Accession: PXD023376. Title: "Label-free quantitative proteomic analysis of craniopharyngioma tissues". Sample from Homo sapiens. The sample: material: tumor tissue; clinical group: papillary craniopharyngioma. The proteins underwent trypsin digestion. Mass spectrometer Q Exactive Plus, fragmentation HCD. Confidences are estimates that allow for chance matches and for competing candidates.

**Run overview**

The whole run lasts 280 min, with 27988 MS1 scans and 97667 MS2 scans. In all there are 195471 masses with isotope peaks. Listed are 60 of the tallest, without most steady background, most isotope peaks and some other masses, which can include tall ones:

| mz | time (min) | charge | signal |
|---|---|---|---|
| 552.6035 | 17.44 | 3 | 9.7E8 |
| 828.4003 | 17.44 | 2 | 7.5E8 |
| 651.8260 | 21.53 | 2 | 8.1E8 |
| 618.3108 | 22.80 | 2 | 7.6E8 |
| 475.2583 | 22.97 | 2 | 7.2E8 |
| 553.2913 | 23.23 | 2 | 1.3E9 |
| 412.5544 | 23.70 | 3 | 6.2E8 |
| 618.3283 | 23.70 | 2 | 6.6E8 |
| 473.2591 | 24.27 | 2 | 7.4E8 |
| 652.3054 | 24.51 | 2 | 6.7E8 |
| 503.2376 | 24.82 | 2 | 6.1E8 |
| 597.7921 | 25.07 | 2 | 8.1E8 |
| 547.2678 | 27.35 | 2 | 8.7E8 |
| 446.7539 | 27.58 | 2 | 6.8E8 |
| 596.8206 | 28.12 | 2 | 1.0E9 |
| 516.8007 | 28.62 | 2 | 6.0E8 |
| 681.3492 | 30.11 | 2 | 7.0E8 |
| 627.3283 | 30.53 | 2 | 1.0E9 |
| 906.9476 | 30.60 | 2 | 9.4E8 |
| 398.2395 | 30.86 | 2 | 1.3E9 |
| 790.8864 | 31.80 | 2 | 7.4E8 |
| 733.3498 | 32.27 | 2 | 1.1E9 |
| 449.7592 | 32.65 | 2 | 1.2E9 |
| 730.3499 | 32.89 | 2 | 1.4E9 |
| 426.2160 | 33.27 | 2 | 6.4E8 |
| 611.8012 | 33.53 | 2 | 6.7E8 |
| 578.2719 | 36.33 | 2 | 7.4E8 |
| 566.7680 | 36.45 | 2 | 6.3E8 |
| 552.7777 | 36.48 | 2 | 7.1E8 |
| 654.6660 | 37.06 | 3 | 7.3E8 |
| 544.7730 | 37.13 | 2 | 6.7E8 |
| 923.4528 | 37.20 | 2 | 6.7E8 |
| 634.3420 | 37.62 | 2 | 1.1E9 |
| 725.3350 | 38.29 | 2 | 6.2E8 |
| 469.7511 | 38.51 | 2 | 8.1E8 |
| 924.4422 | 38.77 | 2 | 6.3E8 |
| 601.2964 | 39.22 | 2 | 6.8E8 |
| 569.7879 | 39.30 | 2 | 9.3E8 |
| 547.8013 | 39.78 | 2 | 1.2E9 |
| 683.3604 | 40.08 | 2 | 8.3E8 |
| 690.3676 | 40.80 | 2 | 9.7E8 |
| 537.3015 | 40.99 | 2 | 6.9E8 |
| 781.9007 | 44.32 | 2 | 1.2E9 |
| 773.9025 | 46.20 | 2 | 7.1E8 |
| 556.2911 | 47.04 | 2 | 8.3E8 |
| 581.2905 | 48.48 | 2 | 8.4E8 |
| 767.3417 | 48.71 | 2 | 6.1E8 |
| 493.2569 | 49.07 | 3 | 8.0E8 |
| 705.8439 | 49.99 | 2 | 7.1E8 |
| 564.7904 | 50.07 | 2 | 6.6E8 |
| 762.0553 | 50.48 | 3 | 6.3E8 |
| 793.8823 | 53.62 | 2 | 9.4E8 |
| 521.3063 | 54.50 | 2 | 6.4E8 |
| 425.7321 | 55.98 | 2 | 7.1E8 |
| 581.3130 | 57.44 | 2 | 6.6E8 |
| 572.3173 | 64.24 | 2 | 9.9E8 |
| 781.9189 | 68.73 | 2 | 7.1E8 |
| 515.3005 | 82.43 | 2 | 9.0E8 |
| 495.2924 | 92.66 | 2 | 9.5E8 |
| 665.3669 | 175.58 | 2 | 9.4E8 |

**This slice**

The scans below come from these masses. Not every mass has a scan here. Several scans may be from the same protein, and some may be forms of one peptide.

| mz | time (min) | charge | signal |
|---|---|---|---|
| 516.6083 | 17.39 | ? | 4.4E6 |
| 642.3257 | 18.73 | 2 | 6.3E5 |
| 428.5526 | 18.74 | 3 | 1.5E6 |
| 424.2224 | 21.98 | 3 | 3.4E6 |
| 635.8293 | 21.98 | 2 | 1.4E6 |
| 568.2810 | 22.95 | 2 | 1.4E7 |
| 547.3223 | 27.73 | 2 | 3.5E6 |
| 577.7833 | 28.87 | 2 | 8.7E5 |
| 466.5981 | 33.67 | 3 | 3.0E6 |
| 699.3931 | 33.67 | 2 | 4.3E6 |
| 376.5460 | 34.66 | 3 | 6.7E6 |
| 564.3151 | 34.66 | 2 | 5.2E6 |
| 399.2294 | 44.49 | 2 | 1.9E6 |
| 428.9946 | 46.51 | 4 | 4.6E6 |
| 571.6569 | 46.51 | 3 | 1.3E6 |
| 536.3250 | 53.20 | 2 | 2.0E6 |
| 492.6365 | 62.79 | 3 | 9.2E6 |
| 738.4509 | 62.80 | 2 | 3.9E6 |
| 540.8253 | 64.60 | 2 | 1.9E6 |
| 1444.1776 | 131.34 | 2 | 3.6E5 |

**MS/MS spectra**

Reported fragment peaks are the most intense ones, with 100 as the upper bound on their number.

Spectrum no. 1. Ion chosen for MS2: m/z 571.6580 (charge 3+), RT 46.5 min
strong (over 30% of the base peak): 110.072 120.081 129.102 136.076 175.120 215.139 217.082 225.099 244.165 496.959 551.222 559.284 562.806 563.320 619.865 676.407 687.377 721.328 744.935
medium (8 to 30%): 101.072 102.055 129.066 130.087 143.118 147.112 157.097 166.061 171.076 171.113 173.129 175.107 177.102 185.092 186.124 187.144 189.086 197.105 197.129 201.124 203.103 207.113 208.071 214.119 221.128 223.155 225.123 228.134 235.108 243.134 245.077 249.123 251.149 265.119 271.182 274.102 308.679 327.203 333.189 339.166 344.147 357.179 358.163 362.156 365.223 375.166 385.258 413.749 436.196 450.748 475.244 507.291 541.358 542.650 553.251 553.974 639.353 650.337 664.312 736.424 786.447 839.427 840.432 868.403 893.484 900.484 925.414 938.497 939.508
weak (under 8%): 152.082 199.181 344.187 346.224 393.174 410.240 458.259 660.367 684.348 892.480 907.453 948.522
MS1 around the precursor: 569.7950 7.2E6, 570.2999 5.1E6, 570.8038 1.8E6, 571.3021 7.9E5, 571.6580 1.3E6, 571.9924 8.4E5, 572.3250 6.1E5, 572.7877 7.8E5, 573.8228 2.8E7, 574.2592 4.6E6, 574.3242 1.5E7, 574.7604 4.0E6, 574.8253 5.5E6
Annotation: 175.120 is y1, 385.258 is y3, 541.358 is y4, 271.182 is y4 2+, 413.749 is y7 2+, 563.320 is y10 2+, 619.865 is y11 2+, 676.407 is y12 2+, 744.935 is y13 2+, 496.959 is y13 3+, 542.650 is y14 3+, 225.099 is b2, 362.156 is b3, 475.244 is b4, 639.353 is y5-NH3, 938.497 is y8-NH3, 736.424 is y13-NH3 2+, 344.147 is b3-H2O, 197.105 is a2, 102.055 is imm(E), 110.072 is imm(H)
Peptide matches:
  SHHLLGLEAVDRPLR: 0.99
From: TBC1 domain family member 2A (TBC1D2, Q9BYX2)

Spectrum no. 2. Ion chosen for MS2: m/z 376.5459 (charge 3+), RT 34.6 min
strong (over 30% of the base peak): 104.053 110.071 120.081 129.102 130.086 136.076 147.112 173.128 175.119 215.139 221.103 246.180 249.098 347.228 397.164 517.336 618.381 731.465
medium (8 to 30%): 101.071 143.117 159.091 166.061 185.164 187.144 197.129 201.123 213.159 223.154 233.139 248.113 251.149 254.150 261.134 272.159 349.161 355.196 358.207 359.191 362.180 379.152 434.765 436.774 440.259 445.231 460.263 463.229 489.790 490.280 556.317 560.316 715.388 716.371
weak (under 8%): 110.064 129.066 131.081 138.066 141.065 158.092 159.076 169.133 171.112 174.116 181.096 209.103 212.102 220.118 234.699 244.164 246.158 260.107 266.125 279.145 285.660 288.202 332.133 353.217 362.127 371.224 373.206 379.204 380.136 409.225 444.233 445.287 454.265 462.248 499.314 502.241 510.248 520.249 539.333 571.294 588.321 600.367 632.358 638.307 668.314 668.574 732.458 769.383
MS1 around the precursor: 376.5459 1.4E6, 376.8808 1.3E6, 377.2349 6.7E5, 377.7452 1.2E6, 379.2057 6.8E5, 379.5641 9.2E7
Annotation: 147.112 is y1, 246.180 is y2, 347.228 is y3, 174.116 is y3 2+, 517.336 is y5, 618.381 is y6, 731.465 is y7, 434.765 is y8 2+, 260.107 is b2, 397.164 is b3, 510.248 is b4, 668.314 is b6, 129.102 is y1-H2O, 130.086 is y1-NH3, 600.367 is y6-H2O, 489.790 is y9-H2O 2+, 490.280 is y9-NH3 2+, 379.152 is b3-H2O, 380.136 is b3-NH3, 254.150 is internal ITG-H2O, 272.159 is internal ITG, 373.206 is internal TGLT, 379.204 is internal QHI, 101.071 is imm(Q), 104.053 is imm(M), 110.071 is imm(H)
Peptide matches:
  MQHITGLTVK: 0.99
From: Prolyl 4-hydroxylase subunit alpha-2 (P4HA2, O15460)

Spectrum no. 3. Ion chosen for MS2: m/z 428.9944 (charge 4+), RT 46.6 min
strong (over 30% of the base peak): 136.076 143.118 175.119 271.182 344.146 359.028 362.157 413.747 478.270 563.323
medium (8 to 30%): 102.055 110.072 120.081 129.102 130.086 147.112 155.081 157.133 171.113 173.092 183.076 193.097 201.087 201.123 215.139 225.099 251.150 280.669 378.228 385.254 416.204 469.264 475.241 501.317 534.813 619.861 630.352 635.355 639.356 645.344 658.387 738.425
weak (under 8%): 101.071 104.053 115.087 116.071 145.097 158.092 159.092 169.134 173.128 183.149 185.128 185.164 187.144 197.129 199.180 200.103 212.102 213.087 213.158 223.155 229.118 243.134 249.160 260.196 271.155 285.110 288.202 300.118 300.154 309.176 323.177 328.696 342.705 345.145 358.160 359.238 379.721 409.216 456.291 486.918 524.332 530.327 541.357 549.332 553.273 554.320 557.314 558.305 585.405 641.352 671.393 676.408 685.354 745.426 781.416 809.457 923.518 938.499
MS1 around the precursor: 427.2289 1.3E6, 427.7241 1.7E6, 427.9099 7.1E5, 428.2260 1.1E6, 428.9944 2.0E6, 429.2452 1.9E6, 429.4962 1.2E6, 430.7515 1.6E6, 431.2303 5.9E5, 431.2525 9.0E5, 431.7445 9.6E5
Same neutral mass as scan 1, at another charge and at about the same time. Shared peaks include scan 1's y1, y3, y4, y4 2+, y7 2+, y10 2+, y11 2+ and y12 2+.
Annotation: 175.119 is y1, 288.202 is y2, 385.254 is y3, 541.357 is y4, 271.182 is y4 2+, 328.696 is y5 2+, 378.228 is y6 2+, 413.747 is y7 2+, 478.270 is y8 2+, 534.813 is y9 2+, 563.323 is y10 2+, 619.861 is y11 2+, 676.408 is y12 2+, 225.099 is b2, 362.157 is b3, 475.241 is b4, 645.344 is b6, 323.177 is b6 2+, 379.721 is b7 2+, 158.092 is y1-NH3, 524.332 is y4-NH3, 639.356 is y5-NH3, 738.425 is y6-NH3, 809.457 is y7-NH3, 938.499 is y8-NH3, 469.264 is y8-H2O 2+, 554.320 is y10-H2O 2+, 344.146 is b3-H2O, 229.118 is b4-H2O 2+, 143.118 is internal LG-CO, 171.113 is internal LG, 173.092 is internal EA-CO, 183.076 is internal EA-H2O, 201.087 is internal EA, 215.139 is internal LE-CO, 223.155 is internal HL-CO, 243.134 is internal LE, 251.150 is internal HL, 300.154 is internal GLE, 102.055 is imm(E), 110.072 is imm(H)
Peptide matches:
  SHHLLGLEAVDRPLR: 0.99
From: TBC1 domain family member 2A (TBC1D2, Q9BYX2)

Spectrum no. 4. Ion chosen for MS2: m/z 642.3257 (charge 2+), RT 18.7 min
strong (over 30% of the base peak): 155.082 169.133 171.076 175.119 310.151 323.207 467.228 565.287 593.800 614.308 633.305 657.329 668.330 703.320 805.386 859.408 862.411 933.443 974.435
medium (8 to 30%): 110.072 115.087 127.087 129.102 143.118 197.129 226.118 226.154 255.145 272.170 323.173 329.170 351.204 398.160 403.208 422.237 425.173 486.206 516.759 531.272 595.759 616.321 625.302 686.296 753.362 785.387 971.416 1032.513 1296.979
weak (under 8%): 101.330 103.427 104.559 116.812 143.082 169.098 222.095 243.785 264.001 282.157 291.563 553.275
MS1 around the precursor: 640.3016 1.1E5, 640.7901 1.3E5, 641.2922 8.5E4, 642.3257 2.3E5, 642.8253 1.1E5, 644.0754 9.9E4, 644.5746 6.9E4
Annotation: 175.119 is y1, 272.170 is y2, 403.208 is y3, 531.272 is y4, 668.330 is y5, 805.386 is y6, 862.411 is y7, 933.443 is y8, 467.228 is y8 2+, 1032.513 is y9, 516.759 is y9 2+, 565.287 is y10 2+, 593.800 is y11 2+, 155.082 is b2, 351.204 is b4, 422.237 is b5, 616.321 is b7, 255.145 is y2-NH3, 127.087 is a2, 323.207 is a4, 169.133 is internal PV-CO, 197.129 is internal PV, 110.072 is imm(H)
Peptide matches:
  PGPVAGHHQMPR: 0.99
From: Protein transport protein Sec31A (SEC31A, O94979)

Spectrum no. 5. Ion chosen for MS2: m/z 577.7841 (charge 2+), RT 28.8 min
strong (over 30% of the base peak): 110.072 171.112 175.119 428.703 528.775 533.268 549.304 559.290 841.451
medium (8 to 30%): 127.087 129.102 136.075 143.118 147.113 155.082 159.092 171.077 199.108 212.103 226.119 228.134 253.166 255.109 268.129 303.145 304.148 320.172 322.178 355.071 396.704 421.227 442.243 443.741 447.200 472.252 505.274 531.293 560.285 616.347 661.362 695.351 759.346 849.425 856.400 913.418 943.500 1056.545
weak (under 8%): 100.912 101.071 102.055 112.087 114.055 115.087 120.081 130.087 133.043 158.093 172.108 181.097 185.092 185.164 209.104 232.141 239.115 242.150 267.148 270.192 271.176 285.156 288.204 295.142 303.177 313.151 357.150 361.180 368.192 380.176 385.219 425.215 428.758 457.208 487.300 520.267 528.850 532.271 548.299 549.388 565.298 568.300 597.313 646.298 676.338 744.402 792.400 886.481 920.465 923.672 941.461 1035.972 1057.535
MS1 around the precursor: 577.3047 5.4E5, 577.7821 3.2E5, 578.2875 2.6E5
Annotation: none
Peptide matches: not identified
Some peaks fit a peptide that may have been co-isolated: GGPTPQEAIQR, 2+, precursor 577.30. Ions: 175.119 is y1, 212.103 is b3, 303.177 is y2, 313.151 is b4, 487.300 is y4, 744.402 is y6, 841.451 is y7

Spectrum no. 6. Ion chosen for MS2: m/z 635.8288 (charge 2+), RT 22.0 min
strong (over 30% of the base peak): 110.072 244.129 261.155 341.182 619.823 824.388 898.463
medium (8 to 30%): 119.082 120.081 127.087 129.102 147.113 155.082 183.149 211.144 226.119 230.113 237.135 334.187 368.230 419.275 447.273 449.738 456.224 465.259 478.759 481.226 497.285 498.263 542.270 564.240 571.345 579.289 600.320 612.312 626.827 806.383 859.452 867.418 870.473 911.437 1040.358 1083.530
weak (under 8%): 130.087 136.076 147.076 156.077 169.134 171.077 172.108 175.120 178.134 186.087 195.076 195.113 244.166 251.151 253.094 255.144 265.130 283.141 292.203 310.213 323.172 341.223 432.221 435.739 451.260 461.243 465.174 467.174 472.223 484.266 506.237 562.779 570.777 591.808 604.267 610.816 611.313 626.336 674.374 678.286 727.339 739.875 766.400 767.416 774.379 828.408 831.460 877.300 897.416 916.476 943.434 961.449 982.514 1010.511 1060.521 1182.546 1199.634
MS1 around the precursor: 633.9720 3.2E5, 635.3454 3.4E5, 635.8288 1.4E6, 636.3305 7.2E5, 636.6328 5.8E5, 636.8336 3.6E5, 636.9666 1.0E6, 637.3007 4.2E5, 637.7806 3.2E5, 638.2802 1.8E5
Annotation: 147.113 is y1, 261.155 is y2, 497.285 is y4, 612.312 is y5, 727.339 is y6, 824.388 is y7, 961.449 is y8, 481.226 is y8 2+, 1060.521 is y9, 579.289 is y10 2+, 211.144 is b2, 310.213 is b3, 447.273 is b4, 774.379 is b7, 911.437 is b8, 456.224 is b8 2+, 1010.511 is b9, 562.779 is b10 2+, 129.102 is y1-H2O, 130.087 is y1-NH3, 244.129 is y2-NH3, 806.383 is y7-H2O, 943.434 is y8-H2O, 472.223 is y8-H2O 2+, 570.777 is y10-NH3 2+, 292.203 is b3-H2O, 183.149 is a2, 419.275 is a4, 982.514 is a9, 626.827 is precursor-H2O 2+, 334.187 is internal PVH, 465.174 is internal HPN[Deamidated]D, 564.240 is internal PN[Deamidated]DHV, 678.286 is internal PN[Deamidated]DHVN, 110.072 is imm(H)
Peptide matches:
  IPVHPN[Deamidated]DHVNK: 0.99
From: Fumarate hydratase, mitochondrial (FH, P07954)

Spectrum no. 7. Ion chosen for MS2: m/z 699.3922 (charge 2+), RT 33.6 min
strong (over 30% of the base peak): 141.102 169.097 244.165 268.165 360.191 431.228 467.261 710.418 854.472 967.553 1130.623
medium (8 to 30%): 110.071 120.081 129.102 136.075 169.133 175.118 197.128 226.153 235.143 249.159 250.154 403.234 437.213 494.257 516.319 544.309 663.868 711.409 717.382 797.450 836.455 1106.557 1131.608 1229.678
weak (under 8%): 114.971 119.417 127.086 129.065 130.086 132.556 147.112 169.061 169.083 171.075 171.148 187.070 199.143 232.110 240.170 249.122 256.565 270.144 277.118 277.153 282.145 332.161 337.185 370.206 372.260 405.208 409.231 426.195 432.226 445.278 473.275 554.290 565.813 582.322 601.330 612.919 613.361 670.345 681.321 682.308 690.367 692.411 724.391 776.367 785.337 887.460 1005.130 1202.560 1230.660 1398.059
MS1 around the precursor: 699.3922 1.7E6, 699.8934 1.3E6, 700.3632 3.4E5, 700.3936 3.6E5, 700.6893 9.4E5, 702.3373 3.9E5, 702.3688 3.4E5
Annotation: 147.112 is y1, 244.165 is y2, 372.260 is y3, 516.319 is y5, 613.361 is y6, 710.418 is y7, 797.450 is y8, 854.472 is y9, 967.553 is y10, 1130.623 is y11, 565.813 is y11 2+, 1229.678 is y12, 663.868 is y13 2+, 169.097 is b2, 268.165 is b3, 431.228 is b4, 544.309 is b5, 601.330 is b6, 129.102 is y1-H2O, 130.086 is y1-NH3, 226.153 is y2-H2O, 692.411 is y7-H2O, 836.455 is y9-H2O, 250.154 is b3-H2O, 141.102 is a2, 240.170 is a3, 403.234 is a4, 169.133 is internal PV-CO, 197.128 is internal PV, 249.159 is internal YL-CO, 277.153 is internal YL, 282.145 is internal SPP, 360.191 is internal PVY, 370.206 is internal PSGK, 467.261 is internal PPSGK, 473.275 is internal PVYL, 136.075 is imm(Y)
Peptide matches:
  APVYLGSPPSGKPK: 0.99
From: Laminin subunit alpha-3 (LAMA3, Q16787)

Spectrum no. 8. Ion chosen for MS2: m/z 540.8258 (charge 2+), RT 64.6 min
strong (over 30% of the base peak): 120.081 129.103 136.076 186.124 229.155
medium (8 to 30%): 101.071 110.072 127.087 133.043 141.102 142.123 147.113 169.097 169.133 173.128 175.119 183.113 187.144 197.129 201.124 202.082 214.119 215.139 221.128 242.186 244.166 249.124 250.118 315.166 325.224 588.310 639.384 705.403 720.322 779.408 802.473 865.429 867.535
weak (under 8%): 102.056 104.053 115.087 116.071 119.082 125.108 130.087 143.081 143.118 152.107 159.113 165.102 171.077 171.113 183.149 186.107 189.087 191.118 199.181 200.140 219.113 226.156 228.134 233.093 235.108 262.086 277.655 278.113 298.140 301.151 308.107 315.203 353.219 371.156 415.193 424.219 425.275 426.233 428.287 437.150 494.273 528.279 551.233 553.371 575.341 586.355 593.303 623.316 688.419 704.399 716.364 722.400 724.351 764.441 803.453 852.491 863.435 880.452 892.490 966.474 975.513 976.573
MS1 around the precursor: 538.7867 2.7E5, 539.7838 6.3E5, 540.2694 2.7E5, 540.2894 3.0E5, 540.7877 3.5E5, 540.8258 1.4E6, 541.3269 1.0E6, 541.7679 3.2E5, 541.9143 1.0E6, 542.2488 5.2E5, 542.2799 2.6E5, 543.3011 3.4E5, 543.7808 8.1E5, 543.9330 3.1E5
Annotation: 229.155 is y2, 425.275 is y4, 553.371 is y5, 867.535 is y8, 214.119 is b2, 301.151 is b3, 415.193 is b4, 528.279 is b5, 852.491 is b8, 186.124 is a2, 315.166 is internal SNL, 325.224 is internal KPV
Peptide matches:
  NVSNLKPVPL: 0.98
From: Saccharopine dehydrogenase-like oxidoreductase (SCCPDH, Q8NBX0)

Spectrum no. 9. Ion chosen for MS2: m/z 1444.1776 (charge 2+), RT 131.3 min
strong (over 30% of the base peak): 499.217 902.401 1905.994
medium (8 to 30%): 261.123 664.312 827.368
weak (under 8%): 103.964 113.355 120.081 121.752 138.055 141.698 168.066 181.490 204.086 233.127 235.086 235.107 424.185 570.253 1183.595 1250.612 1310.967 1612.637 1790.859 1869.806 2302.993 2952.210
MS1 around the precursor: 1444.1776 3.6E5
Annotation: 1790.859 is y13, 499.217 is b5, 570.253 is b6, 120.081 is imm(F)
Peptide matches:
  TGPQDAELWPPRTLC[Carbamidomethyl]ELYSWYFR with an M+2 precursor: 0.60
From: NLR family CARD domain-containing protein 3 (NLRC3, Q7RTR2), if the peptide is right

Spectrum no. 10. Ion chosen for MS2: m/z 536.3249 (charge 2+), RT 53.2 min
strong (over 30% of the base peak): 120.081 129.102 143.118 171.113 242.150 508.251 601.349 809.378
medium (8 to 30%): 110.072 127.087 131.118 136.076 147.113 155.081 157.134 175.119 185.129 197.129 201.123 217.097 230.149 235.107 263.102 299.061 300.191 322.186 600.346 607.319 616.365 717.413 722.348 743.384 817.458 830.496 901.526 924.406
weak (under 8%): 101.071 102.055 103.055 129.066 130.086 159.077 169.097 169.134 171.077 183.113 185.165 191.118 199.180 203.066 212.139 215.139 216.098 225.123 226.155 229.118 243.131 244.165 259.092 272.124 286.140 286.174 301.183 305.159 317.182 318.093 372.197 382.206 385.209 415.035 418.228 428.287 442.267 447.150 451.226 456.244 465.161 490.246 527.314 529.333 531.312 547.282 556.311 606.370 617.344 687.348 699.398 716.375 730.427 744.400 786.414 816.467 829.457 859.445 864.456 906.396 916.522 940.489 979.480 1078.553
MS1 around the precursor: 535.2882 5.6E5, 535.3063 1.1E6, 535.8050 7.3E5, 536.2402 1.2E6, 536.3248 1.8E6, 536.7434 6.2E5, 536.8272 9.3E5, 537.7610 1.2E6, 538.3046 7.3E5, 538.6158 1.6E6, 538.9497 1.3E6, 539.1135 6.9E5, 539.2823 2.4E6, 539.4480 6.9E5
Annotation: 300.191 is y3, 428.287 is y4, 529.333 is y5, 616.365 is y6, 717.413 is y7, 830.496 is y8, 901.526 is y9, 171.113 is b2, 242.150 is b3, 185.129 is y2-H2O, 699.398 is y7-H2O, 442.267 is y9-H2O 2+, 143.118 is a2, 527.314 is precursor-H2O 2+, 286.174 is internal ALT, 317.182 is internal STK, 418.228 is internal TSTK
Peptide matches:
  AVALTSTKPAL: 0.99
From: Voltage-gated chloride channel TMC4 (TMC4, Q7Z404)
Looks chimeric with: FDSDVGEFR, 2+, precursor 536.24. Ions: 175.119 is y1, 263.102 is b2, 322.186 is y2, 451.226 is y3, 465.161 is b4, 508.251 is y4, 607.319 is y5, 722.348 is y6, 809.378 is y7, 924.406 is y8

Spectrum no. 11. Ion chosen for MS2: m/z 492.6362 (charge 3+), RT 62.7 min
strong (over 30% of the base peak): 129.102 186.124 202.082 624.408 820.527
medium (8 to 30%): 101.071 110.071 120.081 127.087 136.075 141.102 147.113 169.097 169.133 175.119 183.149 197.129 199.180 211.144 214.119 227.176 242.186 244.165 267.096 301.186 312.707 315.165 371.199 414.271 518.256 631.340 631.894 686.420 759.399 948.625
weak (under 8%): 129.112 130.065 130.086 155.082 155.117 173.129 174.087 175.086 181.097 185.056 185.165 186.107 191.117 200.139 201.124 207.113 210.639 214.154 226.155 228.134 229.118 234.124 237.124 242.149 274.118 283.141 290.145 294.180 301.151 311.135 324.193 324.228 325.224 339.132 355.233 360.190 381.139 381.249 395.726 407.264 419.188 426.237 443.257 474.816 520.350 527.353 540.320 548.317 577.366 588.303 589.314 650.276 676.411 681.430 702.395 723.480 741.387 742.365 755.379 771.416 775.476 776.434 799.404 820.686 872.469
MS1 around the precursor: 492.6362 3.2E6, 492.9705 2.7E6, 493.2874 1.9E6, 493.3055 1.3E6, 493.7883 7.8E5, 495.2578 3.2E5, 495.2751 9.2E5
Against scan 8, the neutral mass is about 395.25 Da heavier. Shared peaks include scan 8's b2 and b3. Moved by the same mass: scan 8's y2 to 624.408 (y6 here), y4 to 820.527 (y8 here), y5 to 948.625 (y9 here).
Annotation: 147.113 is y1, 244.165 is y2, 301.186 is y3, 414.271 is y4, 527.353 is y5, 624.408 is y6, 312.707 is y6 2+, 723.480 is y7, 820.527 is y8, 948.625 is y9, 474.816 is y9 2+, 631.894 is y12 2+, 681.430 is y13 2+, 214.119 is b2, 301.151 is b3, 129.102 is y1-H2O, 130.086 is y1-NH3, 226.155 is y2-H2O, 283.141 is b3-H2O, 186.124 is a2, 294.180 is internal PVP, 315.165 is internal SNL, 324.228 is internal PLI, 325.224 is internal KPV, 381.249 is internal PLIG, 407.264 is internal PVPL, 520.350 is internal PVPLI
Peptide matches:
  NVSNLKPVPLIGPK: 0.99
From: Saccharopine dehydrogenase-like oxidoreductase (SCCPDH, Q8NBX0)
Looks chimeric with: LLQLVEDR, 2+, precursor 493.29. Ions: 175.119 is y1, 227.176 is b2, 290.145 is y2, 355.233 is b3, 419.188 is y3, 518.256 is y4, 631.340 is y5, 759.399 is y6

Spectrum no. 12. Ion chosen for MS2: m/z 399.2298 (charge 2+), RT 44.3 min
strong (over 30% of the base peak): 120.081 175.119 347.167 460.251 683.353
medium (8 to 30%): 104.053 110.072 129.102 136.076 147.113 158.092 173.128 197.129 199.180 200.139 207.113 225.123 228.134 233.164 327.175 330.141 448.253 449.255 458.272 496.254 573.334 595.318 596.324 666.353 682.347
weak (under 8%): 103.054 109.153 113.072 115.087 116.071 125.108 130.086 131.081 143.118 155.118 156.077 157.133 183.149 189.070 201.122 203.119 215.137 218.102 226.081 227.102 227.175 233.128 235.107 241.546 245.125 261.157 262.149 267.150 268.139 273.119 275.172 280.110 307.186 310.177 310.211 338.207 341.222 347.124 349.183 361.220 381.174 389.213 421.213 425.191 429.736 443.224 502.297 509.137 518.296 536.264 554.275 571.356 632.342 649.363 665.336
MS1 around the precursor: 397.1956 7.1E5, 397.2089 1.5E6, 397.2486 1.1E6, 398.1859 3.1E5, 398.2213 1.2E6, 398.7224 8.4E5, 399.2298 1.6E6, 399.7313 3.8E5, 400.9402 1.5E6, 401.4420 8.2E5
Annotation: 147.113 is y1, 275.172 is y2, 460.251 is y4, 573.334 is y5, 225.123 is b2, 338.207 is b3, 129.102 is y1-H2O, 130.086 is y1-NH3, 443.224 is y4-NH3, 207.113 is b2-H2O, 197.129 is a2, 310.211 is a3
Peptide matches:
  [Gln->pyro-Glu]-QLLGQQK: 0.90
From: 5-phosphohydroxy-L-lysine phospho-lyase (PHYKPL, Q8IUZ5)

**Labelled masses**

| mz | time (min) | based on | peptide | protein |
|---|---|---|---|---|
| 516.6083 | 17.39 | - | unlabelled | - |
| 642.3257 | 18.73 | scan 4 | PGPVAGHHQMPR | SEC31A |
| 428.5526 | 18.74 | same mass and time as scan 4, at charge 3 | PGPVAGHHQMPR | SEC31A |
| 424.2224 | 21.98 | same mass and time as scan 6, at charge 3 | IPVHPN[Deamidated]DHVNK | FH |
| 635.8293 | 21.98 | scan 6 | IPVHPN[Deamidated]DHVNK | FH |
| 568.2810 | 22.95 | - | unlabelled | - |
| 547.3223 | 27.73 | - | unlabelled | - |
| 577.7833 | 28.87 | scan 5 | unlabelled | - |
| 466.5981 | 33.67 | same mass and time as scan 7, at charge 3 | APVYLGSPPSGKPK | LAMA3 |
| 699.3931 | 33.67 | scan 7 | APVYLGSPPSGKPK | LAMA3 |
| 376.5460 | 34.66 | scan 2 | MQHITGLTVK | P4HA2 |
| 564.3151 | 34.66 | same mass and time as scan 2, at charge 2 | MQHITGLTVK | P4HA2 |
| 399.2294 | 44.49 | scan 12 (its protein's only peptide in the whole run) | [Gln->pyro-Glu]-QLLGQQK | PHYKPL (rests on one peptide) |
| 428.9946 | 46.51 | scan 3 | SHHLLGLEAVDRPLR | TBC1D2 |
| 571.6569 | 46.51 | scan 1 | SHHLLGLEAVDRPLR | TBC1D2 |
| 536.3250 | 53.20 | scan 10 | AVALTSTKPAL | TMC4 |
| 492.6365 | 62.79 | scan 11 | NVSNLKPVPLIGPK | SCCPDH |
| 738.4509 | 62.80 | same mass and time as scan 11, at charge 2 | NVSNLKPVPLIGPK | SCCPDH |
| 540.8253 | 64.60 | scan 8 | NVSNLKPVPL | SCCPDH |
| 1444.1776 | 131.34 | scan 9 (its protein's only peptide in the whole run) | TGPQDAELWPPRTLC[Carbamidomethyl]ELYSWYFR with an M+2 precursor (uncertain) | NLRC3, if the peptide is right (rests on one peptide) |

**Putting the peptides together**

- Scans 8 and 11: 2 peptides of Saccharopine dehydrogenase-like oxidoreductase (SCCPDH, Q8NBX0). These scans cover residues 215-228 of its 429 residues.